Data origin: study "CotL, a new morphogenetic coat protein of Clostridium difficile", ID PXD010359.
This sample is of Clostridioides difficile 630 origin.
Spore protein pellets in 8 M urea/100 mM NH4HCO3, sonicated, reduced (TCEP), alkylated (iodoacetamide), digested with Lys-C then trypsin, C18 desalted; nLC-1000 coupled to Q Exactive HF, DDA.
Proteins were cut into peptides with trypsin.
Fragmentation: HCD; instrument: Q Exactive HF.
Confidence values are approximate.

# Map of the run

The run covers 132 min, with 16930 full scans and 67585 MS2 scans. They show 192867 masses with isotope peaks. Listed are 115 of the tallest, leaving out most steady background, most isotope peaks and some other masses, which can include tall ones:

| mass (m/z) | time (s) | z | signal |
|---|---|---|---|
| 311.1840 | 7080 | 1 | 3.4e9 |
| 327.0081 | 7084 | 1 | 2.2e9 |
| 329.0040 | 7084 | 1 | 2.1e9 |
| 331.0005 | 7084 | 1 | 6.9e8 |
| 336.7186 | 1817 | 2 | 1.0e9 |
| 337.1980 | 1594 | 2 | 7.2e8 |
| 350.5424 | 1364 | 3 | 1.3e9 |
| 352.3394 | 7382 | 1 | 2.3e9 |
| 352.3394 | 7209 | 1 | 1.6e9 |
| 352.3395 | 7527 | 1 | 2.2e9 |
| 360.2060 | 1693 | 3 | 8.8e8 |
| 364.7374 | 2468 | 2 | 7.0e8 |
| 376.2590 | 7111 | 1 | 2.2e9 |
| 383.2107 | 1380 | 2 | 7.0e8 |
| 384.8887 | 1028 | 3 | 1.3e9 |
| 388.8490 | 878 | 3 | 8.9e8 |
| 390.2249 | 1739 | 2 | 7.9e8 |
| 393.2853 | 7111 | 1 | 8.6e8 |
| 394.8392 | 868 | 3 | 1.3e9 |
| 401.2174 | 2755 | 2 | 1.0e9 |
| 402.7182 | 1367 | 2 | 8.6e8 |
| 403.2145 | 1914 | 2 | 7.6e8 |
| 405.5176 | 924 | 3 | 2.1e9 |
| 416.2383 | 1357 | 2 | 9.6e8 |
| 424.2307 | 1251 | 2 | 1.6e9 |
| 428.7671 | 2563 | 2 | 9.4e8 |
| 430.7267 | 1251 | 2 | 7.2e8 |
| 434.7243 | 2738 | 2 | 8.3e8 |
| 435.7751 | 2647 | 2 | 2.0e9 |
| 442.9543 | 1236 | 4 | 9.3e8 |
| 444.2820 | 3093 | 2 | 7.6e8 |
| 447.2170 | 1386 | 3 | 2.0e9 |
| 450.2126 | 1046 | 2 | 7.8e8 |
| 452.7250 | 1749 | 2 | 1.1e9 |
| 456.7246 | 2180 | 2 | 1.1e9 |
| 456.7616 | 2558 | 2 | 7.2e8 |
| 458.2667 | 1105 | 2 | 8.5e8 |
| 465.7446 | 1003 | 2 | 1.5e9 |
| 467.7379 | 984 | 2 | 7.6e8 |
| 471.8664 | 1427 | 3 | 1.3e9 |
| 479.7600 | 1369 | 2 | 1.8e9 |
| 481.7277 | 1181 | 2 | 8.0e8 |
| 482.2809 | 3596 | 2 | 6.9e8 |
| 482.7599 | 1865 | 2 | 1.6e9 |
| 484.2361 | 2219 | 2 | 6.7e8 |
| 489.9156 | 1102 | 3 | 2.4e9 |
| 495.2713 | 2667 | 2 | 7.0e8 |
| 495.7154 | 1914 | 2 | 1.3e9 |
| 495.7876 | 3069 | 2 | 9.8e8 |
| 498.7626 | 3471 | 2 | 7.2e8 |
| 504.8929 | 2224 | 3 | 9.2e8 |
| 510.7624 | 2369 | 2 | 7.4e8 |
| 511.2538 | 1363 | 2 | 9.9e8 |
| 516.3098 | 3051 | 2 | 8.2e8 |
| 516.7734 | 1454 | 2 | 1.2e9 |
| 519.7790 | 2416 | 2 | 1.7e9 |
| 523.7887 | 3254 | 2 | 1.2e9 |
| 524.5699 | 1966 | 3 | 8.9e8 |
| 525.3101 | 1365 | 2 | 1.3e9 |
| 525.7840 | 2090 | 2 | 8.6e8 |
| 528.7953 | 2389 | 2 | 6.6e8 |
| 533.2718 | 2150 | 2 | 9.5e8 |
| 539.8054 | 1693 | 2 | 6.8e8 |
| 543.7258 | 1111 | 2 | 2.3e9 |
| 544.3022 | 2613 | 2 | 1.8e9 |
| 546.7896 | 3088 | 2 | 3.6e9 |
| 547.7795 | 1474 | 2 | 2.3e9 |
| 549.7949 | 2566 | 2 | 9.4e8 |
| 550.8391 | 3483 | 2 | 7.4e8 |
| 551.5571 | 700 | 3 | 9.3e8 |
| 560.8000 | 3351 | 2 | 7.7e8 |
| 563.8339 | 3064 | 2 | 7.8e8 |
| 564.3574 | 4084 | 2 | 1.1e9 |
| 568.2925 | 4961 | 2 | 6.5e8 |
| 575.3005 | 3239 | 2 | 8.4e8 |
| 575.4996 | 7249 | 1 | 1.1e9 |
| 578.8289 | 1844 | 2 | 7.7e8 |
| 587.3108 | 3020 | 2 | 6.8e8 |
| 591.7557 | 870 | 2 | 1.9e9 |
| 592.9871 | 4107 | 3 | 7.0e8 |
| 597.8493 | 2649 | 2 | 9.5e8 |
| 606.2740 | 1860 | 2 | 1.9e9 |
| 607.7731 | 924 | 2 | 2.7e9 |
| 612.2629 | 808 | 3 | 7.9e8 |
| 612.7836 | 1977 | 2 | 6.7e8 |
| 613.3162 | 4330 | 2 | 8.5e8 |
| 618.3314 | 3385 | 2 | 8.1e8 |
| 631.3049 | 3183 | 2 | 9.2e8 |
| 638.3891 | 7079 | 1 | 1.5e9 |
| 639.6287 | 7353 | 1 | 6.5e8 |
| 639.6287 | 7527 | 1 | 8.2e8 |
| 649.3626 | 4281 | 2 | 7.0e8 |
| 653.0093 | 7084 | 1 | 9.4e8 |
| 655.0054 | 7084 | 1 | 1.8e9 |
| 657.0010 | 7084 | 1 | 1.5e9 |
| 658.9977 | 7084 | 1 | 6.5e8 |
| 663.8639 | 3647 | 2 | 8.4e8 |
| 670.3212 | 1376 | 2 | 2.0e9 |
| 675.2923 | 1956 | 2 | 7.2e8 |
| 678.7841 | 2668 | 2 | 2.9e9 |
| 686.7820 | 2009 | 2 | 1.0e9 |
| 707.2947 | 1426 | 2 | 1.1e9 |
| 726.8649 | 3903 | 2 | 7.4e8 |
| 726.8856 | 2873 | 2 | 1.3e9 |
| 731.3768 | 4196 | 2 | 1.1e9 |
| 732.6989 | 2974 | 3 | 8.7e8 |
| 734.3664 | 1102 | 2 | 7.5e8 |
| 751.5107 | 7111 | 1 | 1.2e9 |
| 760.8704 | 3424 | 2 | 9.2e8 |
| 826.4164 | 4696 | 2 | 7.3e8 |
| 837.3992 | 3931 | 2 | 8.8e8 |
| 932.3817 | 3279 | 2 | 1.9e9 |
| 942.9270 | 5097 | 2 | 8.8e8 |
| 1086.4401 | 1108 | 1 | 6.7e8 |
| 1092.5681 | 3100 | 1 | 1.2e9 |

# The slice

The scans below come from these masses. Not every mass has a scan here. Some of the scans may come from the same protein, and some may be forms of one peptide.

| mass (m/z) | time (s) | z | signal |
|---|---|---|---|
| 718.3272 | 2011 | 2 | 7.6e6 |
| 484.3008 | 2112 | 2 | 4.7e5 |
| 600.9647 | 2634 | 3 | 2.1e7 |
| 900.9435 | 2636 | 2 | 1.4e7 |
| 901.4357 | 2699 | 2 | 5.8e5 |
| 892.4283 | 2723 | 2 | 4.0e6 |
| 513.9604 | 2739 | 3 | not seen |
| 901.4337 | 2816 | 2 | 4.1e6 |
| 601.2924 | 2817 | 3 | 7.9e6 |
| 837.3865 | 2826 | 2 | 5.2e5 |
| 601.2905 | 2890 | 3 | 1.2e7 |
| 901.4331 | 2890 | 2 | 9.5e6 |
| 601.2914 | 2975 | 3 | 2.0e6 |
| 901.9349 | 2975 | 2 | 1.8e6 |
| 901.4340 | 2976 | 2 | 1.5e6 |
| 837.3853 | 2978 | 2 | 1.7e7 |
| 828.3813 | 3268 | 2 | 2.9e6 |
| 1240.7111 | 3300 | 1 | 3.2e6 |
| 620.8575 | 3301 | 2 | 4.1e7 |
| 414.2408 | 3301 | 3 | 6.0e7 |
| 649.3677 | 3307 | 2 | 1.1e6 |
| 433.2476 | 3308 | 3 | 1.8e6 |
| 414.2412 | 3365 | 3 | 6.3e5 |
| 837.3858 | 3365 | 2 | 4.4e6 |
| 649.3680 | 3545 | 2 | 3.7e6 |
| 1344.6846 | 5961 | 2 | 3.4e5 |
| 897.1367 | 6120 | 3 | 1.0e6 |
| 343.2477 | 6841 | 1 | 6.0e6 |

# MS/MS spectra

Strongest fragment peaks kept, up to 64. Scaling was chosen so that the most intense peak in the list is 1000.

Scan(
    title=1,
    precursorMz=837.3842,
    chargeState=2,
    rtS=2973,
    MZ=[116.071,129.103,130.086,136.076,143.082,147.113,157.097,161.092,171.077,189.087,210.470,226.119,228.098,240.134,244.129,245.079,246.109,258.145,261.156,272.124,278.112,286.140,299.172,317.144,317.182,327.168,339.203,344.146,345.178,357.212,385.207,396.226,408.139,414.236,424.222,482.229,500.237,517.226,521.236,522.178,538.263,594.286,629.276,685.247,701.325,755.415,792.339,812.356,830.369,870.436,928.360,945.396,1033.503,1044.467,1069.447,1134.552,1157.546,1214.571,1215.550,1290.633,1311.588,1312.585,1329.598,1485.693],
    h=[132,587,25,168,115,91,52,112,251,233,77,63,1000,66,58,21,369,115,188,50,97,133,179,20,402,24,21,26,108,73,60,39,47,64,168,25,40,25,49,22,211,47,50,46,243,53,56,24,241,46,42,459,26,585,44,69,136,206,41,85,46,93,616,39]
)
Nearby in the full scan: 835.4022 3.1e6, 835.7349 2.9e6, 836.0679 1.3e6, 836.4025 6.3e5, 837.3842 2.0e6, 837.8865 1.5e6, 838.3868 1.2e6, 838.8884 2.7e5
What it could be:
1) STGVN(deam)GIVDEYNYNK: confident
Matched peaks: 147.113 = y1+; 261.156 = y2+; 424.222 = y3+; 538.263 = y4+; 701.325 = y5+; 830.369 = y6+; 945.396 = y7+; 1044.467 = y8+; 1157.546 = y9+; 1214.571 = y10+; 1329.598 = y11+; 1485.693 = y13+; 189.087 = b2+; 246.109 = b3+; 345.178 = b4+; 517.226 = b6+; 129.103 = y1-H2O+; 130.086 = y1-NH3+; 244.129 = y2-NH3+; 521.236 = y4-NH3+; 812.356 = y6-H2O+; 1311.588 = y11-H2O+; 171.077 = b2-H2O+; 228.098 = b3-H2O+; 327.168 = b4-H2O+; 161.092 = a2+; 317.182 = a4+; 157.097 = internal-GV; 240.134 = internal-TGV-H2O; 245.079 = internal-DE; 258.145 = internal-TGV; 272.124 = internal-GVN(deam); 278.112 = internal-YN; 286.140 = internal-N(deam)GI; 344.146 = internal-VDE; 385.207 = internal-VN(deam)GI; 408.139 = internal-DEY; 136.076 = imm. Y

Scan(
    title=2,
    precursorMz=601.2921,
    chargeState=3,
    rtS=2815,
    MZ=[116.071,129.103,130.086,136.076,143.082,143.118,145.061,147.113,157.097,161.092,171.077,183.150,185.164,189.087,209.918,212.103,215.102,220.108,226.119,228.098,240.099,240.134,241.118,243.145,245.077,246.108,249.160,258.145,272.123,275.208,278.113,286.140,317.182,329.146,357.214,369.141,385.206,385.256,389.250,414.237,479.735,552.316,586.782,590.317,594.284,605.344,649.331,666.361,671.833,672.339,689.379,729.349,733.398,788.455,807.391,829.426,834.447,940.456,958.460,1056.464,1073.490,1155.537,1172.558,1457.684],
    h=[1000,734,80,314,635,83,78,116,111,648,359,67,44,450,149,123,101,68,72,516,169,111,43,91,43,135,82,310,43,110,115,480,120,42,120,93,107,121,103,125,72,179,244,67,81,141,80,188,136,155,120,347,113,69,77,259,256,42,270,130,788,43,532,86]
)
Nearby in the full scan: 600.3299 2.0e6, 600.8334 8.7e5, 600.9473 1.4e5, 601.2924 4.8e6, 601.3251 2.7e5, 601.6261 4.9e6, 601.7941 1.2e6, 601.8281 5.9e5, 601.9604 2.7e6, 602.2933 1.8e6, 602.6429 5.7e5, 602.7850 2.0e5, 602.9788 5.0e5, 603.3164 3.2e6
Relative to scan 1, this peptide measures about 128.10 Da heavier. Recurring here: that scan's b2+, b3+ and y1+. Shifted by that mass: scan 1's y2+ to 389.250 (y3+ here), y3+ to 552.316 (y4+ here), y4+ to 666.361 (y5+ here), y5+ to 829.426 (y6+ here), y6+ to 958.460 (y7+ here).
What it could be:
1) STGVN(deam)GIVDEYNYNKK: probable
Matched peaks: 147.113 = y1+; 275.208 = y2+; 389.250 = y3+; 552.316 = y4+; 666.361 = y5+; 829.426 = y6+; 958.460 = y7+; 479.735 = y7++; 1073.490 = y8+; 1172.558 = y9+; 586.782 = y9++; 671.833 = y11++; 1457.684 = y12+; 729.349 = y12++; 807.391 = y14++; 189.087 = b2+; 246.108 = b3+; 129.103 = y1-H2O+; 130.086 = y1-NH3+; 649.331 = y5-NH3+; 940.456 = y7-H2O+; 1056.464 = y8-NH3+; 1155.537 = y9-NH3+; 171.077 = b2-H2O+; 228.098 = b3-H2O+; 161.092 = a2+; 157.097 = internal-GV; 215.102 = internal-VN(deam); 240.134 = internal-TGV-H2O; 243.145 = internal-NK; 245.077 = internal-DE; 258.145 = internal-TGV; 272.123 = internal-GVN(deam); 278.113 = internal-YN; 286.140 = internal-N(deam)GI; 329.146 = internal-GVN(deam)G; 385.206 = internal-VN(deam)GI; 136.076 = imm. Y; 672.339 = y11++ M+1

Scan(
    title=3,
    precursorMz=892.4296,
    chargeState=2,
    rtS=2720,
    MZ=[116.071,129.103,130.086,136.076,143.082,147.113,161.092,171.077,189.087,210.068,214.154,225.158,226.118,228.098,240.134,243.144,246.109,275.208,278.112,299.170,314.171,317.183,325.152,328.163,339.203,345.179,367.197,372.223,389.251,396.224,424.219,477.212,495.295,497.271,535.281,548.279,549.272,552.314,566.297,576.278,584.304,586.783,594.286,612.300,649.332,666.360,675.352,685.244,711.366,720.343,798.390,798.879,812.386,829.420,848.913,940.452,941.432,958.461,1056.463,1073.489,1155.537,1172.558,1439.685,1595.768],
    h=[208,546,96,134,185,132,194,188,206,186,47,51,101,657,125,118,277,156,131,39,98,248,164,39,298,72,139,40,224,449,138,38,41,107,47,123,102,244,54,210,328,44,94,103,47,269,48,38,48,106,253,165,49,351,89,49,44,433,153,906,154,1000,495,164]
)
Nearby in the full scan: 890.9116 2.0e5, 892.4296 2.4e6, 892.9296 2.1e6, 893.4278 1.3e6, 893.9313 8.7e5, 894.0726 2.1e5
Against scan 2, the neutral mass is about 18.01 Da lighter. The peaks in common include scan 2's y3+, y4+, y5+, y6+, y7+, y8+, y9+ and y9++. Shifted by that mass, divided by the ion's charge: that scan's y12+ to 1439.685, y12++ to 720.343, y14++ to 798.390.
What it could be:
1) STGVN(-nh3)GIVDEYNYNKK: likely
Matched peaks: 147.113 = y1+; 275.208 = y2+; 389.251 = y3+; 552.314 = y4+; 666.360 = y5+; 829.420 = y6+; 958.461 = y7+; 1073.489 = y8+; 1172.558 = y9+; 586.783 = y9++; 1439.685 = y12+; 720.343 = y12++; 1595.768 = y14+; 798.390 = y14++; 848.913 = y15++; 189.087 = b2+; 246.109 = b3+; 345.179 = b4+; 612.300 = b7+; 711.366 = b8+; 129.103 = y1-H2O+; 130.086 = y1-NH3+; 372.223 = y3-NH3+; 649.332 = y5-NH3+; 812.386 = y6-NH3+; 940.452 = y7-H2O+; 941.432 = y7-NH3+; 1056.463 = y8-NH3+; 1155.537 = y9-NH3+; 171.077 = b2-H2O+; 228.098 = b3-H2O+; 594.286 = b7-H2O+; 161.092 = a2+; 317.183 = a4+; 584.304 = a7+; 243.144 = internal-NK; 278.112 = internal-YN; 367.197 = internal-VN(-nh3)GI; 136.076 = imm. Y

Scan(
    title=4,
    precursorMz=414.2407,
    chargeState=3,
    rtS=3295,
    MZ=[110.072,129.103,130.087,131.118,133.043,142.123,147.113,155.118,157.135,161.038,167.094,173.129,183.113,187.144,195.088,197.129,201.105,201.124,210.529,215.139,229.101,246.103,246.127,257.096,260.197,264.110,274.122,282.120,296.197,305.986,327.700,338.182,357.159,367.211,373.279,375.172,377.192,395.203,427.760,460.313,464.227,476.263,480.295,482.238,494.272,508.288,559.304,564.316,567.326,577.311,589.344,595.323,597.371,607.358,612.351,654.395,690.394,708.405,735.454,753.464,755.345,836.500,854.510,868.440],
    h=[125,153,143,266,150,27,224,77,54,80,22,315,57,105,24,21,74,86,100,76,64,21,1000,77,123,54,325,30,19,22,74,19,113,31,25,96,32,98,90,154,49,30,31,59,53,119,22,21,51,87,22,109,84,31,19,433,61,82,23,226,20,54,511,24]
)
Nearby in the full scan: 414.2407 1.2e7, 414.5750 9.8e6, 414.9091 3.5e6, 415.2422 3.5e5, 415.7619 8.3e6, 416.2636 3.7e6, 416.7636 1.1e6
What it could be:
1) IC(cam)ITVGHSILK: confident
Matched peaks: 147.113 = y1+; 260.197 = y2+; 373.279 = y3+; 187.144 = y3++; 460.313 = y4+; 597.371 = y5+; 654.395 = y6+; 327.700 = y6++; 753.464 = y7+; 854.510 = y8+; 427.760 = y8++; 564.316 = y10++; 274.122 = b2+; 868.440 = b8+; 129.103 = y1-H2O+; 130.087 = y1-NH3+; 735.454 = y7-H2O+; 836.500 = y8-H2O+; 246.127 = a2+; 167.094 = internal-GH-CO; 173.129 = internal-TV-CO; 183.113 = internal-TV-H2O; 195.088 = internal-GH; 197.129 = internal-IT-H2O; 201.124 = internal-TV; 215.139 = internal-IT; 264.110 = internal-GHS-H2O; 282.120 = internal-GHS; 338.182 = internal-HSI; 357.159 = internal-C(cam)IT-H2O; 375.172 = internal-C(cam)IT; 395.203 = internal-TVGH; 110.072 = imm. H; 133.043 = imm. C(cam)

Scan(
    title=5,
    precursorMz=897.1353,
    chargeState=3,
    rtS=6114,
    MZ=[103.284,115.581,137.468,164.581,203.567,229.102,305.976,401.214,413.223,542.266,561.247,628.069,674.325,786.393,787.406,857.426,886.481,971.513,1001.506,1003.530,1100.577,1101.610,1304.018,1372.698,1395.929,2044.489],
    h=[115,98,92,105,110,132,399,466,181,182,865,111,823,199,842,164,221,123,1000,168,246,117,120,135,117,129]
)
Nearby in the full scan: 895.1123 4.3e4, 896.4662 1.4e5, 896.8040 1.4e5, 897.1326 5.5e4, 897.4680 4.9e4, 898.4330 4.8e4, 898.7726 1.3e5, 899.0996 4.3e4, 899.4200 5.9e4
What it could be:
1) LAPMLAEM(ox)LISQGNTVDVIIC(cam)PER selected as M+3: probable
2) LAPM(ox)LAEMLISQGNTVDVIIC(cam)PER selected as M+3: unlikely
The fragments leave the site open.
Matched peaks, taking the likeliest candidate: 401.214 = y3+; 561.247 = y4+; 674.325 = y5+; 787.406 = y6+; 886.481 = y7+; 1001.506 = y8+; 1100.577 = y9+; 1372.698 = y12+; 413.223 = b4+; 229.102 = internal-PM; 542.266 = internal-PMLAE

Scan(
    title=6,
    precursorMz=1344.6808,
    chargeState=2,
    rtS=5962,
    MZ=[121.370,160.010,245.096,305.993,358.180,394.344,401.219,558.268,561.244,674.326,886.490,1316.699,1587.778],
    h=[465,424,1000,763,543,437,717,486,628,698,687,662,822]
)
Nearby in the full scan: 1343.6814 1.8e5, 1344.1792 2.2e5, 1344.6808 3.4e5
What it could be:
1) LAPMLAEM(ox)LISQGNTVDVIIC(cam)PER selected as M+2: unlikely
2) LAPM(ox)LAEMLISQGNTVDVIIC(cam)PER selected as M+2: unlikely
The fragments leave the site open.
Matched peaks, taking the likeliest candidate: 401.219 = y3+; 561.244 = y4+; 674.326 = y5+; 886.490 = y7+; 1587.778 = y14+

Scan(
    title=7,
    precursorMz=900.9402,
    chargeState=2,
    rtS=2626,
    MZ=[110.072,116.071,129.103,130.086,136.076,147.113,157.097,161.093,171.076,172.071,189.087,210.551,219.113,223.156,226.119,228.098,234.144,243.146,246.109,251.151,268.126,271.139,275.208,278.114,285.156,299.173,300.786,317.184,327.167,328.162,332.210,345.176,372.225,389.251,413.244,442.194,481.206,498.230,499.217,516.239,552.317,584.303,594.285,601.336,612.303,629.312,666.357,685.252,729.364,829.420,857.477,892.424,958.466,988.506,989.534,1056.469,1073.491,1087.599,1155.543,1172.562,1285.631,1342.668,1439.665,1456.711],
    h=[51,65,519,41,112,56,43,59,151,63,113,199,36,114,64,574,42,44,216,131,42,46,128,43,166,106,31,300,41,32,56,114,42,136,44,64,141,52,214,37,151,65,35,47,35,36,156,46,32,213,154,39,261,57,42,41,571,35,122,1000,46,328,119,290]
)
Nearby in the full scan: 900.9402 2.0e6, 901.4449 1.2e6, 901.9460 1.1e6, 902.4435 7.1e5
Relative to scan 2, this peptide measures about 0.99 Da lighter. Recurring here: that scan's y2+, y3+, y4+, y5+, y6+, y7+, y8+ and y9+. Shifted by that mass: scan 2's y12+ to 1456.711.
What it could be:
1) STGVNGIVDEYNYNKK: confident
Matched peaks: 147.113 = y1+; 275.208 = y2+; 389.251 = y3+; 552.317 = y4+; 666.357 = y5+; 829.420 = y6+; 958.466 = y7+; 1073.491 = y8+; 1172.562 = y9+; 1342.668 = y11+; 1456.711 = y12+; 189.087 = b2+; 246.109 = b3+; 345.176 = b4+; 516.239 = b6+; 129.103 = y1-H2O+; 130.086 = y1-NH3+; 372.225 = y3-NH3+; 1056.469 = y8-NH3+; 1155.543 = y9-NH3+; 171.076 = b2-H2O+; 228.098 = b3-H2O+; 327.167 = b4-H2O+; 442.194 = b5-NH3+; 498.230 = b6-H2O+; 499.217 = b6-NH3+; 612.303 = b7-NH3+; 161.093 = a2+; 317.184 = a4+; 892.424 = p-NH3++; 157.097 = internal-GV; 172.071 = internal-NG; 243.146 = internal-NK; 271.139 = internal-GVN; 278.114 = internal-YN; 285.156 = internal-NGI; 328.162 = internal-GVNG; 136.076 = imm. Y

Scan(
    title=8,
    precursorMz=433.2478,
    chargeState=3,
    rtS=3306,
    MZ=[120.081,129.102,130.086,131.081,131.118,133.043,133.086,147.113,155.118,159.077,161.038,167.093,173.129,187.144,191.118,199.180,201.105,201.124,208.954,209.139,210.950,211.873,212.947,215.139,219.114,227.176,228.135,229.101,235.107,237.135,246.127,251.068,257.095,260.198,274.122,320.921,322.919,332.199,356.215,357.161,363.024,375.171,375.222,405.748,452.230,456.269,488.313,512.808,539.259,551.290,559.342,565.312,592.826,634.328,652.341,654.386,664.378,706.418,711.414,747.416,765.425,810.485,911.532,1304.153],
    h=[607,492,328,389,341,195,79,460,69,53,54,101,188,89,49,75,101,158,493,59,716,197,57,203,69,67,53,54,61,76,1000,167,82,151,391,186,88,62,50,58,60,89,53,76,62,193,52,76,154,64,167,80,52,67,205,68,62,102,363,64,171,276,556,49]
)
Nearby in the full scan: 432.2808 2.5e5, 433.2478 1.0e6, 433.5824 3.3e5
Compared with scan 4, this peptide measures about 57.02 Da heavier. Recurring here: scan 4's b2+, y1+, y2+ and y3++. Moved by the same mass, divided by the ion's charge: scan 4's y5+ to 654.386, y6+ to 711.414, y6++ to 356.215, y7+ to 810.485, y8+ to 911.532.
What it could be:
1) IC(cam)ITVGH(cam)SILK: likely
Matched peaks: 147.113 = y1+; 260.198 = y2+; 187.144 = y3++; 654.386 = y5+; 711.414 = y6+; 356.215 = y6++; 810.485 = y7+; 405.748 = y7++; 911.532 = y8+; 456.269 = y8++; 512.808 = y9++; 592.826 = y10++; 274.122 = b2+; 129.102 = y1-H2O+; 130.086 = y1-NH3+; 246.127 = a2+; 357.161 = internal-C(cam)IT-H2O; 375.171 = internal-C(cam)IT; 133.043 = imm. C(cam)

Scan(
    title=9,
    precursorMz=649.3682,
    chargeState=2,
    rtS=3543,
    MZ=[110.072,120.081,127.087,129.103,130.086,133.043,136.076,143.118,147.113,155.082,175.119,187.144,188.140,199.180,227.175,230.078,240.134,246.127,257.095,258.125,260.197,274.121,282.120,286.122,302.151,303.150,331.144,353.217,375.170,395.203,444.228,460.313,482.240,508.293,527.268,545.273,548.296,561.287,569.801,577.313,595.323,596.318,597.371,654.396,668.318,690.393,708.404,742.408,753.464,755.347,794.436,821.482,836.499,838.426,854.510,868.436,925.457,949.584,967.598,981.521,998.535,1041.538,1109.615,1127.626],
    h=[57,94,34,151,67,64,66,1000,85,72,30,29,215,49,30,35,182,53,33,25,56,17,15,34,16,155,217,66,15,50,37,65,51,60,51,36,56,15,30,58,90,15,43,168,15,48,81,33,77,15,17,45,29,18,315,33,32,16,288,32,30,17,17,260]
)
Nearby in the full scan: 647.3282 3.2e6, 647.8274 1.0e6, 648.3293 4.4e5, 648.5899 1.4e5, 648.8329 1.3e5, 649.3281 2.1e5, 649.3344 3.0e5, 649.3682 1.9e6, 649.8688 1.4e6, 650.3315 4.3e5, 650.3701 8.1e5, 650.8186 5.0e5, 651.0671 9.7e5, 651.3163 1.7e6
Relative to scan 4, the neutral mass is about 57.02 Da heavier. Shared peaks include that scan's y1+, y2+, y4+, y5+, y6+, y7+ and y8+. Moved by the same mass: scan 4's b2+ to 331.144, b8+ to 925.457.
What it could be:
1) (cam)-IC(cam)ITVGHSILK: probable
Matched peaks: 147.113 = y1+; 260.197 = y2+; 460.313 = y4+; 597.371 = y5+; 654.396 = y6+; 753.464 = y7+; 854.510 = y8+; 967.598 = y9+; 1127.626 = y10+; 331.144 = b2+; 444.228 = b3+; 545.273 = b4+; 838.426 = b7+; 925.457 = b8+; 129.103 = y1-H2O+; 130.086 = y1-NH3+; 836.499 = y8-H2O+; 949.584 = y9-H2O+; 1109.615 = y10-H2O+; 527.268 = b4-H2O+; 143.118 = a1+; 303.150 = a2+; 199.180 = internal-IL-CO; 227.175 = internal-IL; 246.127 = internal-C(cam)I-CO; 274.121 = internal-C(cam)I; 282.120 = internal-GHS; 375.170 = internal-C(cam)IT; 395.203 = internal-TVGH; 110.072 = imm. H; 133.043 = imm. C(cam)

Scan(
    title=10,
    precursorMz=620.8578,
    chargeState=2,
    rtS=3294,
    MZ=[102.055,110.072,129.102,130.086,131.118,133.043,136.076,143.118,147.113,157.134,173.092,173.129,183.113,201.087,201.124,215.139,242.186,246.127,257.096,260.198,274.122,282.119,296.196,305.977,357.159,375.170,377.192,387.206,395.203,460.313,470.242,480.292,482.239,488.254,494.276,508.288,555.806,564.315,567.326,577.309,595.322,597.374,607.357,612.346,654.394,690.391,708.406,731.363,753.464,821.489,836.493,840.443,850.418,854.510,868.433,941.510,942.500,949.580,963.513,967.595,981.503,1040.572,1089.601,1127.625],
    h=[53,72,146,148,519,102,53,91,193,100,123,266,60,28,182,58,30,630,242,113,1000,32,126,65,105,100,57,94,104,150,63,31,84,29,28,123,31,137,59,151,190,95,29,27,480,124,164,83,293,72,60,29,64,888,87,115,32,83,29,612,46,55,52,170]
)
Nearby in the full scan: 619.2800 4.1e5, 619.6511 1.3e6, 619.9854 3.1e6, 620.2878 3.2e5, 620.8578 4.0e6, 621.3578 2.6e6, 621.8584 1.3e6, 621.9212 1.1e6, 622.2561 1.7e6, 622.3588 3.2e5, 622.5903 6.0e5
The same neutral mass as scan 4, at another charge and at about the same time. Recurring here: that scan's y1+, y2+, y4+, y5+, y6+, y7+, y8+ and y10++.
What it could be:
1) IC(cam)ITVGHSILK: confident
Matched peaks: 147.113 = y1+; 260.198 = y2+; 460.313 = y4+; 597.374 = y5+; 654.394 = y6+; 753.464 = y7+; 854.510 = y8+; 967.595 = y9+; 1127.625 = y10+; 564.315 = y10++; 274.122 = b2+; 387.206 = b3+; 488.254 = b4+; 868.433 = b8+; 129.102 = y1-H2O+; 130.086 = y1-NH3+; 242.186 = y2-H2O+; 836.493 = y8-H2O+; 949.580 = y9-H2O+; 555.806 = y10-NH3++; 470.242 = b4-H2O+; 850.418 = b8-H2O+; 963.513 = b9-H2O+; 246.127 = a2+; 840.443 = a8+; 612.346 = p-NH3++; 173.129 = internal-TV-CO; 183.113 = internal-TV-H2O; 201.124 = internal-TV; 215.139 = internal-IT; 282.119 = internal-GHS; 357.159 = internal-C(cam)IT-H2O; 375.170 = internal-C(cam)IT; 395.203 = internal-TVGH; 110.072 = imm. H; 133.043 = imm. C(cam)

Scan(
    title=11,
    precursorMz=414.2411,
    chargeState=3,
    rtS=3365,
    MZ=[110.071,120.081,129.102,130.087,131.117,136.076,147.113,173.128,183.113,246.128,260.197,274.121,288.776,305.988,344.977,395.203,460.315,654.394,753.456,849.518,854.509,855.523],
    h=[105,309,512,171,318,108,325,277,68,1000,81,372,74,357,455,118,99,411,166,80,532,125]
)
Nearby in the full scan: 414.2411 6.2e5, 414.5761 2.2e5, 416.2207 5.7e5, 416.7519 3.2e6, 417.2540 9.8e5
The same neutral mass as scan 10, at another charge. Shared peaks include scan 10's b2+, y1+, y2+, y4+, y6+, y7+ and y8+.
What it could be:
1) IC(cam)ITVGHSILK: confident
Matched peaks: 147.113 = y1+; 260.197 = y2+; 460.315 = y4+; 654.394 = y6+; 753.456 = y7+; 854.509 = y8+; 274.121 = b2+; 129.102 = y1-H2O+; 130.087 = y1-NH3+; 246.128 = a2+; 395.203 = internal-TVGH; 110.071 = imm. H

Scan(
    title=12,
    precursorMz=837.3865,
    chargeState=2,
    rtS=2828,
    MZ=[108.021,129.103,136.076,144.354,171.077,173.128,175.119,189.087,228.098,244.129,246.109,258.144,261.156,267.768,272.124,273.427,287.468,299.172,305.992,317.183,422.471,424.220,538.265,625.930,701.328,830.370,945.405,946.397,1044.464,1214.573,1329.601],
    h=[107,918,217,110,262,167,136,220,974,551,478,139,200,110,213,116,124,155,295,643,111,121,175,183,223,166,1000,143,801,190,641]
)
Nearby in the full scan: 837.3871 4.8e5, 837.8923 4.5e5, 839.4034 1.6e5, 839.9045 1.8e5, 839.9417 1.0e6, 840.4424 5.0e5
The same precursor as scan 1, but 2 min earlier. The peaks in common include scan 1's y3+, y4+, y5+, y6+, y7+, y8+, y10+ and y11+.
What it could be:
1) STGVN(deam)GIVDEYNYNK: probable
Matched peaks: 261.156 = y2+; 424.220 = y3+; 538.265 = y4+; 701.328 = y5+; 830.370 = y6+; 945.405 = y7+; 1044.464 = y8+; 1214.573 = y10+; 1329.601 = y11+; 189.087 = b2+; 246.109 = b3+; 129.103 = y1-H2O+; 244.129 = y2-NH3+; 171.077 = b2-H2O+; 228.098 = b3-H2O+; 258.144 = internal-TGV; 272.124 = internal-GVN(deam); 136.076 = imm. Y

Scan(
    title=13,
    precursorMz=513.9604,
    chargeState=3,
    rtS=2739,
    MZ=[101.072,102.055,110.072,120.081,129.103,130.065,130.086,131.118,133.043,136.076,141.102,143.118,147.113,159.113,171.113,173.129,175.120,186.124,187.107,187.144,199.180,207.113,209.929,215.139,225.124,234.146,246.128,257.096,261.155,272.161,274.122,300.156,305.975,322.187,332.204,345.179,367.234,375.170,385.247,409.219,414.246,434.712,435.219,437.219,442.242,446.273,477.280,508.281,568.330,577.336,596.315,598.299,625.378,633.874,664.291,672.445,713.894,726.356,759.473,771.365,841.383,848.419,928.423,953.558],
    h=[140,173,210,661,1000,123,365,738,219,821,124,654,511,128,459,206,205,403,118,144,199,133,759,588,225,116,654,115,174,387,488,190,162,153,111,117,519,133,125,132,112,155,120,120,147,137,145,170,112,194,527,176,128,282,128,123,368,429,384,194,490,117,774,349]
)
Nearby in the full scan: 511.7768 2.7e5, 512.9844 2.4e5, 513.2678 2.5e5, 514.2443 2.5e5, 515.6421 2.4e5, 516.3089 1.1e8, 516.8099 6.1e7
Relative to scan 11, this peptide measures about 299.16 Da heavier. The peaks in common include that scan's b2+ and y1+. Moved by the same mass: that scan's y4+ to 759.473 (y7+ here), y6+ to 953.558 (y9+ here).
What it could be:
1) IC(cam)ITVGHSILK(cam)GGK: likely
Matched peaks: 147.113 = y1+; 261.155 = y3+; 446.273 = y4+; 672.445 = y6+; 759.473 = y7+; 953.558 = y9+; 477.280 = y9++; 577.336 = y11++; 633.874 = y12++; 713.894 = y13++; 274.122 = b2+; 129.103 = y1-H2O+; 130.086 = y1-NH3+; 186.124 = y2-H2O+; 187.107 = y2-NH3+; 568.330 = y11-H2O++; 246.128 = a2+; 508.281 = p-NH3+++; 375.170 = internal-C(cam)IT; 110.072 = imm. H; 133.043 = imm. C(cam)

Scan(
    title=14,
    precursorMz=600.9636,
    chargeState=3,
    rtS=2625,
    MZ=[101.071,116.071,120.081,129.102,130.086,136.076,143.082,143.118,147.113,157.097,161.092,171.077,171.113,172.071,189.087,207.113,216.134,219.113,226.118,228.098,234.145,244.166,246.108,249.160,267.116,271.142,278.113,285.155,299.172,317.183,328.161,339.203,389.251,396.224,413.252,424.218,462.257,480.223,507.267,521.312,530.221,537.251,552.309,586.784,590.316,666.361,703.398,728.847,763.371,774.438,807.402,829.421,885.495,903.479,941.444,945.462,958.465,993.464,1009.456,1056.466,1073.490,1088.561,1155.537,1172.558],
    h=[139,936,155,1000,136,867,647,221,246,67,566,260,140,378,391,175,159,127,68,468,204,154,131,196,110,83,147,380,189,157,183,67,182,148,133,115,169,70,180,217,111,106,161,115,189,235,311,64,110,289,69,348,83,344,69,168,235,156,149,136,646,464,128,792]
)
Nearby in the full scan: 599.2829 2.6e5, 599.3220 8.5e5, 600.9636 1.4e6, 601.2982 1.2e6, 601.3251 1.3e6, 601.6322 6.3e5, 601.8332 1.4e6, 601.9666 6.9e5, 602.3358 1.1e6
Same neutral mass as scan 7, in a different charge state and at about the same time. Recurring here: scan 7's y1+, y3+, y4+, y5+, y6+, y7+, y8+ and y9+.
What it could be:
1) STGVNGIVDEYNYNKK: confident
Matched peaks: 147.113 = y1+; 389.251 = y3+; 552.309 = y4+; 666.361 = y5+; 829.421 = y6+; 958.465 = y7+; 1073.490 = y8+; 537.251 = y8++; 1172.558 = y9+; 586.784 = y9++; 189.087 = b2+; 246.108 = b3+; 129.102 = y1-H2O+; 130.086 = y1-NH3+; 941.444 = y7-NH3+; 1056.466 = y8-NH3+; 1155.537 = y9-NH3+; 171.077 = b2-H2O+; 228.098 = b3-H2O+; 161.092 = a2+; 271.142 = internal-GVN; 285.155 = internal-NGI; 328.161 = internal-GVNG; 136.076 = imm. Y

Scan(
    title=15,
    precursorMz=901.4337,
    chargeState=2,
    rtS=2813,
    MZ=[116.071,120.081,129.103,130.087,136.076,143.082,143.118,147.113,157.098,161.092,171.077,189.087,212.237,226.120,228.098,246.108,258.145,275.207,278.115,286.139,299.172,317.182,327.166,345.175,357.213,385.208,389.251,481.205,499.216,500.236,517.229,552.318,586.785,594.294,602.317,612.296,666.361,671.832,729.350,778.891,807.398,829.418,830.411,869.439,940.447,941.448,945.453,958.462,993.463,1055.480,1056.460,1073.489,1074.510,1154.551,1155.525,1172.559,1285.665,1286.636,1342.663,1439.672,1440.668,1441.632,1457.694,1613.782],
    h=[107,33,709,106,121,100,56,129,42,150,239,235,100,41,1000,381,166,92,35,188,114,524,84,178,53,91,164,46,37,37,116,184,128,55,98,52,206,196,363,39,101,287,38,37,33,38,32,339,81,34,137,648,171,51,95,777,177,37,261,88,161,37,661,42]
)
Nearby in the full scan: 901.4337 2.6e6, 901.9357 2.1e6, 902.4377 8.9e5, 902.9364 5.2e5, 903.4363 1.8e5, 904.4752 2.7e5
The same neutral mass as scan 2, in a different charge state and at about the same time. The peaks in common include scan 2's y7+, y8+, y9+, y9++, y11++, y12+, y12++ and y14++.
What it could be:
1) STGVN(deam)GIVDEYNYNKK: confident
Matched peaks: 147.113 = y1+; 275.207 = y2+; 389.251 = y3+; 552.318 = y4+; 666.361 = y5+; 829.418 = y6+; 958.462 = y7+; 1073.489 = y8+; 1172.559 = y9+; 586.785 = y9++; 1285.665 = y10+; 1342.663 = y11+; 671.832 = y11++; 1457.694 = y12+; 729.350 = y12++; 778.891 = y13++; 1613.782 = y14+; 807.398 = y14++; 189.087 = b2+; 246.108 = b3+; 345.175 = b4+; 517.229 = b6+; 129.103 = y1-H2O+; 130.087 = y1-NH3+; 940.447 = y7-H2O+; 941.448 = y7-NH3+; 1055.480 = y8-H2O+; 1056.460 = y8-NH3+; 1154.551 = y9-H2O+; 1155.525 = y9-NH3+; 1439.672 = y12-H2O+; 1440.668 = y12-NH3+; 171.077 = b2-H2O+; 228.098 = b3-H2O+; 327.166 = b4-H2O+; 499.216 = b6-H2O+; 612.296 = b7-H2O+; 161.092 = a2+; 317.182 = a4+; 157.098 = internal-GV; 258.145 = internal-TGV; 278.115 = internal-YN; 286.139 = internal-N(deam)GI; 385.208 = internal-VN(deam)GI; 136.076 = imm. Y

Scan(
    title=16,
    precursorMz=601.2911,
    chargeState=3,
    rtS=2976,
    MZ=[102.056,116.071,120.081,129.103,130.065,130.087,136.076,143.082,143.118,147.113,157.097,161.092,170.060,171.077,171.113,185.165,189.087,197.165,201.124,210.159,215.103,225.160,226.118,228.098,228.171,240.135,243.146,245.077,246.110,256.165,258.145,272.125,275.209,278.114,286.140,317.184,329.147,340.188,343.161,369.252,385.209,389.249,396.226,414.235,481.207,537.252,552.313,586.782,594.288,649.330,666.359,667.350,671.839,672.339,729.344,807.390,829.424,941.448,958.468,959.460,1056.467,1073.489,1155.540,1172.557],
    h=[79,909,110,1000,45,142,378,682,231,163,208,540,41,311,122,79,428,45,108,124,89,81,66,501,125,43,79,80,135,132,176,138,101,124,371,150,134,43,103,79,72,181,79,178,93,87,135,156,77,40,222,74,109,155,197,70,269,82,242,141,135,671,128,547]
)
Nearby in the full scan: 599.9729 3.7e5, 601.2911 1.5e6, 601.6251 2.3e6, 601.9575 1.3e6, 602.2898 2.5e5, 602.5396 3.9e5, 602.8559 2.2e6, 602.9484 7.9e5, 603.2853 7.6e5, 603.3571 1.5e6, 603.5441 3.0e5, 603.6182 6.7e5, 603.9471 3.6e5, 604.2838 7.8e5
Same neutral mass as scan 15, at another charge, but 3 min later. The peaks in common include that scan's y6+, y7+, y8+, y9+, y9++, y11++, y12++ and y14++.
What it could be:
1) STGVN(deam)GIVDEYNYNKK: confident
Matched peaks: 147.113 = y1+; 275.209 = y2+; 389.249 = y3+; 552.313 = y4+; 666.359 = y5+; 829.424 = y6+; 958.468 = y7+; 1073.489 = y8+; 537.252 = y8++; 1172.557 = y9+; 586.782 = y9++; 671.839 = y11++; 729.344 = y12++; 807.390 = y14++; 189.087 = b2+; 246.110 = b3+; 129.103 = y1-H2O+; 130.087 = y1-NH3+; 649.330 = y5-NH3+; 941.448 = y7-NH3+; 1056.467 = y8-NH3+; 1155.540 = y9-NH3+; 171.077 = b2-H2O+; 228.098 = b3-H2O+; 161.092 = a2+; 143.118 = internal-GI-CO; 157.097 = internal-GV; 171.113 = internal-GI; 215.103 = internal-VN(deam); 240.135 = internal-TGV-H2O; 243.146 = internal-NK; 245.077 = internal-DE; 258.145 = internal-TGV; 272.125 = internal-GVN(deam); 278.114 = internal-YN; 286.140 = internal-N(deam)GI; 329.147 = internal-GVN(deam)G; 385.209 = internal-VN(deam)GI; 102.056 = imm. E; 136.076 = imm. Y; 672.339 = y11++ M+1

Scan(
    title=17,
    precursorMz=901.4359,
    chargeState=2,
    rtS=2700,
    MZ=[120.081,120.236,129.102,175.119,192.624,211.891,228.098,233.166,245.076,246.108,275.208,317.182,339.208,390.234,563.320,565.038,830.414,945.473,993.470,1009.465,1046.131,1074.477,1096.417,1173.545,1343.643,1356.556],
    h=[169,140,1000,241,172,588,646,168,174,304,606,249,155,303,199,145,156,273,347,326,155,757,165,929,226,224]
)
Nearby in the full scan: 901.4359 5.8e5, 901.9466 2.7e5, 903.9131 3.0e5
Relative to scan 14, the neutral mass is about 0.99 Da heavier. Shared peaks include that scan's b3+. Moved by the same mass: that scan's y3+ to 390.234, y6+ to 830.414, y8+ to 1074.477, y9+ to 1173.545.
What it could be:
1) STGVNGIVDEYNYN(deam)KK: probable
Matched peaks: 275.208 = y2+; 390.234 = y3+; 830.414 = y6+; 1074.477 = y8+; 1173.545 = y9+; 1343.643 = y11+; 246.108 = b3+; 129.102 = y1-H2O+; 228.098 = b3-H2O+; 245.076 = internal-DE

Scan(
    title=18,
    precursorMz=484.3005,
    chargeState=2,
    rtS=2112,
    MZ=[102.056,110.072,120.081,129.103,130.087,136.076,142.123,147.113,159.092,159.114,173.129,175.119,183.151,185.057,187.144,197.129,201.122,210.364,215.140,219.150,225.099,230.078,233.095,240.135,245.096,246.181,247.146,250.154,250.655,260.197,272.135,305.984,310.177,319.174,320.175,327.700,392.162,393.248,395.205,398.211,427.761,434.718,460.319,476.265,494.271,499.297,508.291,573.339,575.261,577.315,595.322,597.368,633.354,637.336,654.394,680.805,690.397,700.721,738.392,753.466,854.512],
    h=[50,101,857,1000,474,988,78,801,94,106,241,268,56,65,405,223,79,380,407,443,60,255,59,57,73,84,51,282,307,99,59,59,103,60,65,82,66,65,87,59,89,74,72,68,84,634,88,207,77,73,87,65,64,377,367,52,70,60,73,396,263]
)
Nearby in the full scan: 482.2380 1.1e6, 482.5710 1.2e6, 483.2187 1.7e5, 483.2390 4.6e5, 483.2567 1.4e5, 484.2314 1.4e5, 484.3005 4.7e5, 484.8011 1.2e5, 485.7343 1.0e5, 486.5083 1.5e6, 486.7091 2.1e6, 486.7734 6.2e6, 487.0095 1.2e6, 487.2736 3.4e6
Compared with scan 4, the neutral mass is about 273.11 Da lighter. Recurring here: that scan's y2+, y4+, y5+, y6+, y6++, y7+, y8+ and y8++. Shifted by that mass: scan 4's b8+ to 595.322 (b6+ here).
What it could be:
1) ITVGHSILK: confident
Matched peaks: 147.113 = y1+; 260.197 = y2+; 460.319 = y4+; 597.368 = y5+; 654.394 = y6+; 327.700 = y6++; 753.466 = y7+; 854.512 = y8+; 427.761 = y8++; 215.140 = b2+; 508.291 = b5+; 595.322 = b6+; 129.103 = y1-H2O+; 130.087 = y1-NH3+; 197.129 = b2-H2O+; 577.315 = b6-H2O+; 690.397 = b7-H2O+; 187.144 = a2+; 395.205 = internal-TVGH; 110.072 = imm. H

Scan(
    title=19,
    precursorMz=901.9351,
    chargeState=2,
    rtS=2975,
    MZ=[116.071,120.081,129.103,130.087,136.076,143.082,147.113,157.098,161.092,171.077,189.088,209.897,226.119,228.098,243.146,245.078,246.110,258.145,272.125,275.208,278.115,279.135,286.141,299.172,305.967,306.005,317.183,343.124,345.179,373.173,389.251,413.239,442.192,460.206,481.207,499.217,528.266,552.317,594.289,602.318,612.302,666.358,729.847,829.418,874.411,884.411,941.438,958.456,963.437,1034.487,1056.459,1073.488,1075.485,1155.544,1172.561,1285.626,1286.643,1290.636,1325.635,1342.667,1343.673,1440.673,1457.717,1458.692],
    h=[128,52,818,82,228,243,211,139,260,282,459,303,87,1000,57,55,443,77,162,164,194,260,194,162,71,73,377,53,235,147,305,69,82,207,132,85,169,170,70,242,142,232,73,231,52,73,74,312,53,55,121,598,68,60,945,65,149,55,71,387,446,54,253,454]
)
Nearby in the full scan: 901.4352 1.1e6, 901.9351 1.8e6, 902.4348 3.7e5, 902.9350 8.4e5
What it could be:
1) STGVN(deam)GIVDEYNYNKK selected as M+1: probable
Matched peaks: 147.113 = y1+; 275.208 = y2+; 389.251 = y3+; 552.317 = y4+; 666.358 = y5+; 829.418 = y6+; 958.456 = y7+; 1073.488 = y8+; 1172.561 = y9+; 1285.626 = y10+; 1342.667 = y11+; 1457.717 = y12+; 189.088 = b2+; 246.110 = b3+; 345.179 = b4+; 460.206 = b5+; 129.103 = y1-H2O+; 130.087 = y1-NH3+; 941.438 = y7-NH3+; 1056.459 = y8-NH3+; 1155.544 = y9-NH3+; 1325.635 = y11-NH3+; 1440.673 = y12-NH3+; 171.077 = b2-H2O+; 228.098 = b3-H2O+; 442.192 = b5-H2O+; 499.217 = b6-H2O+; 612.302 = b7-H2O+; 161.092 = a2+; 317.183 = a4+; 157.098 = internal-GV; 243.146 = internal-NK; 245.078 = internal-DE; 258.145 = internal-TGV; 272.125 = internal-GVN(deam); 278.115 = internal-YN; 286.141 = internal-N(deam)GI; 373.173 = internal-TGVN(deam); 136.076 = imm. Y; 1343.673 = y11+ M+1

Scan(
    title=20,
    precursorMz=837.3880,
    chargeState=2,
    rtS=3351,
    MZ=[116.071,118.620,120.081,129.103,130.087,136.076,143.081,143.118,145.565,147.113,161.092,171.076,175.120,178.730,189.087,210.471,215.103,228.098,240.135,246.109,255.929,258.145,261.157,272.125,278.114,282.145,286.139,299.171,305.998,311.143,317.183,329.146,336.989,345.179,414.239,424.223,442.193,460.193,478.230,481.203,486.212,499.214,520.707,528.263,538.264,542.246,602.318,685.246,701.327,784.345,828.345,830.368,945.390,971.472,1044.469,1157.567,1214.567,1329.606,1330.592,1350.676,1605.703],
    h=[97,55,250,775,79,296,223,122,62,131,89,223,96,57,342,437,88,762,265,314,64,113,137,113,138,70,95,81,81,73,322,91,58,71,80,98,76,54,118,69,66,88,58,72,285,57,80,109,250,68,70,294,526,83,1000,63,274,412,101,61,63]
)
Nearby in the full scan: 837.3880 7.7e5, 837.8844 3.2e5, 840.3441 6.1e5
The same precursor as scan 12, but 9 min later. Shared peaks include scan 12's y3+, y4+, y5+, y6+, y7+, y8+, y10+ and y11+.
What it could be:
1) STGVN(deam)GIVDEYNYNK: probable
Matched peaks: 147.113 = y1+; 261.157 = y2+; 424.223 = y3+; 538.264 = y4+; 701.327 = y5+; 830.368 = y6+; 945.390 = y7+; 1044.469 = y8+; 1157.567 = y9+; 1214.567 = y10+; 1329.606 = y11+; 189.087 = b2+; 246.109 = b3+; 345.179 = b4+; 129.103 = y1-H2O+; 130.087 = y1-NH3+; 171.076 = b2-H2O+; 228.098 = b3-H2O+; 442.193 = b5-H2O+; 499.214 = b6-H2O+; 161.092 = a2+; 317.183 = a4+; 215.103 = internal-VN(deam); 240.135 = internal-TGV-H2O; 258.145 = internal-TGV; 272.125 = internal-GVN(deam); 278.114 = internal-YN; 286.139 = internal-N(deam)GI; 329.146 = internal-GVN(deam)G; 136.076 = imm. Y

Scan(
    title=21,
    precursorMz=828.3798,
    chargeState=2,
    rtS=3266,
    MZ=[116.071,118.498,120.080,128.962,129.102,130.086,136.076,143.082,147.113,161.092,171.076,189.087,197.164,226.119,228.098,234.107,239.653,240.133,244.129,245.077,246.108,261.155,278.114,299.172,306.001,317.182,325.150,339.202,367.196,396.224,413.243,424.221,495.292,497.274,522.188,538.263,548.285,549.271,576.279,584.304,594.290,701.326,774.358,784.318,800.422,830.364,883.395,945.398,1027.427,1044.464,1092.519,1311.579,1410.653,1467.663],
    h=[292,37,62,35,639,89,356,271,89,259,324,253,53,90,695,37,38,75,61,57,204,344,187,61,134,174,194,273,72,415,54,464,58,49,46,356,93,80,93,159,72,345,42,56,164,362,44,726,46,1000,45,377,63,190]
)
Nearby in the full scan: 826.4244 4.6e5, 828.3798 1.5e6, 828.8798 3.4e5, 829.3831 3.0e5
Relative to scan 1, this peptide measures about 18.01 Da lighter. The peaks in common include that scan's y1+, y2+, y3+, y4+, y5+, y6+, y7+ and y8+. Moved by the same mass: that scan's y11+ to 1311.579, y13+ to 1467.663.
What it could be:
1) STGVN(-nh3)GIVDEYNYNK: likely
Matched peaks: 147.113 = y1+; 261.155 = y2+; 424.221 = y3+; 538.263 = y4+; 701.326 = y5+; 830.364 = y6+; 945.398 = y7+; 1044.464 = y8+; 1311.579 = y11+; 1410.653 = y12+; 1467.663 = y13+; 189.087 = b2+; 246.108 = b3+; 129.102 = y1-H2O+; 130.086 = y1-NH3+; 244.129 = y2-NH3+; 1027.427 = y8-NH3+; 171.076 = b2-H2O+; 228.098 = b3-H2O+; 594.290 = b7-H2O+; 161.092 = a2+; 245.077 = internal-DE; 278.114 = internal-YN; 367.196 = internal-VN(-nh3)GI; 136.076 = imm. Y

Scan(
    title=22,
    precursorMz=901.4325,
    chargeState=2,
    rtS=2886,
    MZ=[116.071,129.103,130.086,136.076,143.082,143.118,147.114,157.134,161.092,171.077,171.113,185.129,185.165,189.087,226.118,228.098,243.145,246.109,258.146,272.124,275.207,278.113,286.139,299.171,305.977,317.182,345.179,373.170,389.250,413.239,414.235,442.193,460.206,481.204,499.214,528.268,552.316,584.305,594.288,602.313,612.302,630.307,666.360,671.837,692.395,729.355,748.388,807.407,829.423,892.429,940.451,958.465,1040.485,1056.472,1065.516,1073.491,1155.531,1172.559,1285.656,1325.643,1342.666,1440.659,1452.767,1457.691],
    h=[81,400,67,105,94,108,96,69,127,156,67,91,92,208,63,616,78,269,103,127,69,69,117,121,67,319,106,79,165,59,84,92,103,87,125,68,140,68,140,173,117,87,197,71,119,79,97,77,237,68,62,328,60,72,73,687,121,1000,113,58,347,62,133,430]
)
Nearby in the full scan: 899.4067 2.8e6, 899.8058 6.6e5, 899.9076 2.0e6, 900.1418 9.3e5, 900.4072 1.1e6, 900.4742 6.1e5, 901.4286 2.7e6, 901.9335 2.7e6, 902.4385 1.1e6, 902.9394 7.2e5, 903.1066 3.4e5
Same neutral mass as scan 16, in a different charge state, but 2 min earlier. Shared peaks include scan 16's y5+, y6+, y7+, y8+, y9+, y11++, y12++ and y14++.
What it could be:
1) STGVN(deam)GIVDEYNYNKK: confident
Matched peaks: 147.114 = y1+; 275.207 = y2+; 389.250 = y3+; 552.316 = y4+; 666.360 = y5+; 829.423 = y6+; 958.465 = y7+; 1073.491 = y8+; 1172.559 = y9+; 1285.656 = y10+; 1342.666 = y11+; 671.837 = y11++; 1457.691 = y12+; 729.355 = y12++; 807.407 = y14++; 189.087 = b2+; 246.109 = b3+; 345.179 = b4+; 460.206 = b5+; 630.307 = b7+; 129.103 = y1-H2O+; 130.086 = y1-NH3+; 940.451 = y7-H2O+; 1056.472 = y8-NH3+; 1155.531 = y9-NH3+; 1325.643 = y11-NH3+; 1440.659 = y12-NH3+; 171.077 = b2-H2O+; 228.098 = b3-H2O+; 442.193 = b5-H2O+; 499.214 = b6-H2O+; 612.302 = b7-H2O+; 161.092 = a2+; 317.182 = a4+; 602.313 = a7+; 892.429 = p-H2O++; 143.118 = internal-GI-CO; 171.113 = internal-GI; 243.145 = internal-NK; 258.146 = internal-TGV; 272.124 = internal-GVN(deam); 278.113 = internal-YN; 286.139 = internal-N(deam)GI; 373.170 = internal-TGVN(deam); 136.076 = imm. Y

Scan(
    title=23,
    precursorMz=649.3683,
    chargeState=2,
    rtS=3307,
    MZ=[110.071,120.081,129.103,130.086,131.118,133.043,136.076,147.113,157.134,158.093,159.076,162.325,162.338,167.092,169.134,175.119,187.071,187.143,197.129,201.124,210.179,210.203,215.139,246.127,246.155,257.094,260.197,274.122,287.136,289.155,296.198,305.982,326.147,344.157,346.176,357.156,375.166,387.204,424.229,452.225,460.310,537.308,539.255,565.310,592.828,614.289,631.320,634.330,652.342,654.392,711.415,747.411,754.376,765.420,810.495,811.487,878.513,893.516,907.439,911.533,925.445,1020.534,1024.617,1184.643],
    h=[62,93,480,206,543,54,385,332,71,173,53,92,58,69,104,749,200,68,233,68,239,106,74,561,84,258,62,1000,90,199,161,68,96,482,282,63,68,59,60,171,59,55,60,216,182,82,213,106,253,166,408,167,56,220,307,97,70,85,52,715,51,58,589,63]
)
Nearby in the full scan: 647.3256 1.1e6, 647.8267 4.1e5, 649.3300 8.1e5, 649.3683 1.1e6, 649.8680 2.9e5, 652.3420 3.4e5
Same precursor as scan 9, but 4 min earlier. A modification may sit on another residue here, which would move the fragments between the two sites. Recurring here: that scan's b8+, y1+, y2+ and y4+.
What it could be:
1) IC(cam)ITVGH(cam)SILK: probable
Matched peaks: 147.113 = y1+; 260.197 = y2+; 460.310 = y4+; 654.392 = y5+; 711.415 = y6+; 810.495 = y7+; 911.533 = y8+; 1024.617 = y9+; 1184.643 = y10+; 592.828 = y10++; 274.122 = b2+; 387.204 = b3+; 925.445 = b8+; 129.103 = y1-H2O+; 130.086 = y1-NH3+; 893.516 = y8-H2O+; 907.439 = b8-H2O+; 1020.534 = b9-H2O+; 246.127 = a2+; 452.225 = internal-TVGH(cam); 110.071 = imm. H; 133.043 = imm. C(cam)

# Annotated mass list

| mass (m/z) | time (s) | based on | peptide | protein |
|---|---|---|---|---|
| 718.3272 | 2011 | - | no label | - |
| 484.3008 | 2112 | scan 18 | ITVGHSILK | N-acetylmuramoyl-L-alanine amidase (A0A031WIX5) |
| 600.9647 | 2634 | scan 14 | STGVNGIVDEYNYNKK | N-acetylmuramoyl-L-alanine amidase (A0A031WIX5) |
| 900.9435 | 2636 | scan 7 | STGVNGIVDEYNYNKK | N-acetylmuramoyl-L-alanine amidase (A0A031WIX5) |
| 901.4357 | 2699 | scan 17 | STGVNGIVDEYNYN(deam)KK | N-acetylmuramoyl-L-alanine amidase (A0A031WIX5) |
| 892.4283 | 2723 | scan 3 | STGVN(-nh3)GIVDEYNYNKK (uncertain) | N-acetylmuramoyl-L-alanine amidase (A0A031WIX5), if the peptide is right |
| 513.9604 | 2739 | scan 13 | IC(cam)ITVGHSILK(cam)GGK (uncertain) | N-acetylmuramoyl-L-alanine amidase (A0A031WIX5), if the peptide is right |
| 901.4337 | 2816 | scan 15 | STGVN(deam)GIVDEYNYNKK | N-acetylmuramoyl-L-alanine amidase (A0A031WIX5) |
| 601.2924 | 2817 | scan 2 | STGVN(deam)GIVDEYNYNKK | N-acetylmuramoyl-L-alanine amidase (A0A031WIX5) |
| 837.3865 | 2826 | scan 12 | STGVN(deam)GIVDEYNYNK | N-acetylmuramoyl-L-alanine amidase (A0A031WIX5) |
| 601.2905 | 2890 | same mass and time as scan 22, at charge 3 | STGVN(deam)GIVDEYNYNKK | N-acetylmuramoyl-L-alanine amidase (A0A031WIX5) |
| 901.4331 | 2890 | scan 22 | STGVN(deam)GIVDEYNYNKK | N-acetylmuramoyl-L-alanine amidase (A0A031WIX5) |
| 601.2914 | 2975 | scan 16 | STGVN(deam)GIVDEYNYNKK | N-acetylmuramoyl-L-alanine amidase (A0A031WIX5) |
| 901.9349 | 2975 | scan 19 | STGVN(deam)GIVDEYNYNKK selected as M+1 | N-acetylmuramoyl-L-alanine amidase (A0A031WIX5) |
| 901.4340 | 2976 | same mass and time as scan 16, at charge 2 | STGVN(deam)GIVDEYNYNKK | N-acetylmuramoyl-L-alanine amidase (A0A031WIX5) |
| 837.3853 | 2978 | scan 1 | STGVN(deam)GIVDEYNYNK | N-acetylmuramoyl-L-alanine amidase (A0A031WIX5) |
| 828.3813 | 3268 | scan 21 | STGVN(-nh3)GIVDEYNYNK (uncertain) | N-acetylmuramoyl-L-alanine amidase (A0A031WIX5), if the peptide is right |
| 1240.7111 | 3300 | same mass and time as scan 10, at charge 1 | IC(cam)ITVGHSILK | N-acetylmuramoyl-L-alanine amidase (A0A031WIX5) |
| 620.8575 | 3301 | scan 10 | IC(cam)ITVGHSILK | N-acetylmuramoyl-L-alanine amidase (A0A031WIX5) |
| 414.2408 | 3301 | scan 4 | IC(cam)ITVGHSILK | N-acetylmuramoyl-L-alanine amidase (A0A031WIX5) |
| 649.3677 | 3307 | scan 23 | IC(cam)ITVGH(cam)SILK | N-acetylmuramoyl-L-alanine amidase (A0A031WIX5) |
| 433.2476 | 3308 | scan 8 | IC(cam)ITVGH(cam)SILK (uncertain) | N-acetylmuramoyl-L-alanine amidase (A0A031WIX5), if the peptide is right |
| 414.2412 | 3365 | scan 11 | IC(cam)ITVGHSILK | N-acetylmuramoyl-L-alanine amidase (A0A031WIX5) |
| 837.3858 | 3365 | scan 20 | STGVN(deam)GIVDEYNYNK | N-acetylmuramoyl-L-alanine amidase (A0A031WIX5) |
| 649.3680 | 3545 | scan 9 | (cam)-IC(cam)ITVGHSILK | N-acetylmuramoyl-L-alanine amidase (A0A031WIX5) |
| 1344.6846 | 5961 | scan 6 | LAPMLAEM(ox)LISQGNTVDVIIC(cam)PER selected as M+2 (only a guess) | N-acetylmuramoyl-L-alanine amidase (A0A031WIX5), if the peptide is right |
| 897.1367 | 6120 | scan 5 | LAPMLAEM(ox)LISQGNTVDVIIC(cam)PER selected as M+3 (site uncertain) | N-acetylmuramoyl-L-alanine amidase (A0A031WIX5) |
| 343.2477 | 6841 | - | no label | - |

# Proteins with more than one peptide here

- Scans 1, 2, 4, 5, 7, 9, 10, 11, 12, 14, 15, 16, 17, 18, 19, 20, 22 and 23: 5 peptides of N-acetylmuramoyl-L-alanine amidase (BN1095_330204, A0A031WIX5). These scans cover residues 3-13 and 17-56 of its 180 residues. Scans 3, 6, 8, 13 and 21 may belong here too.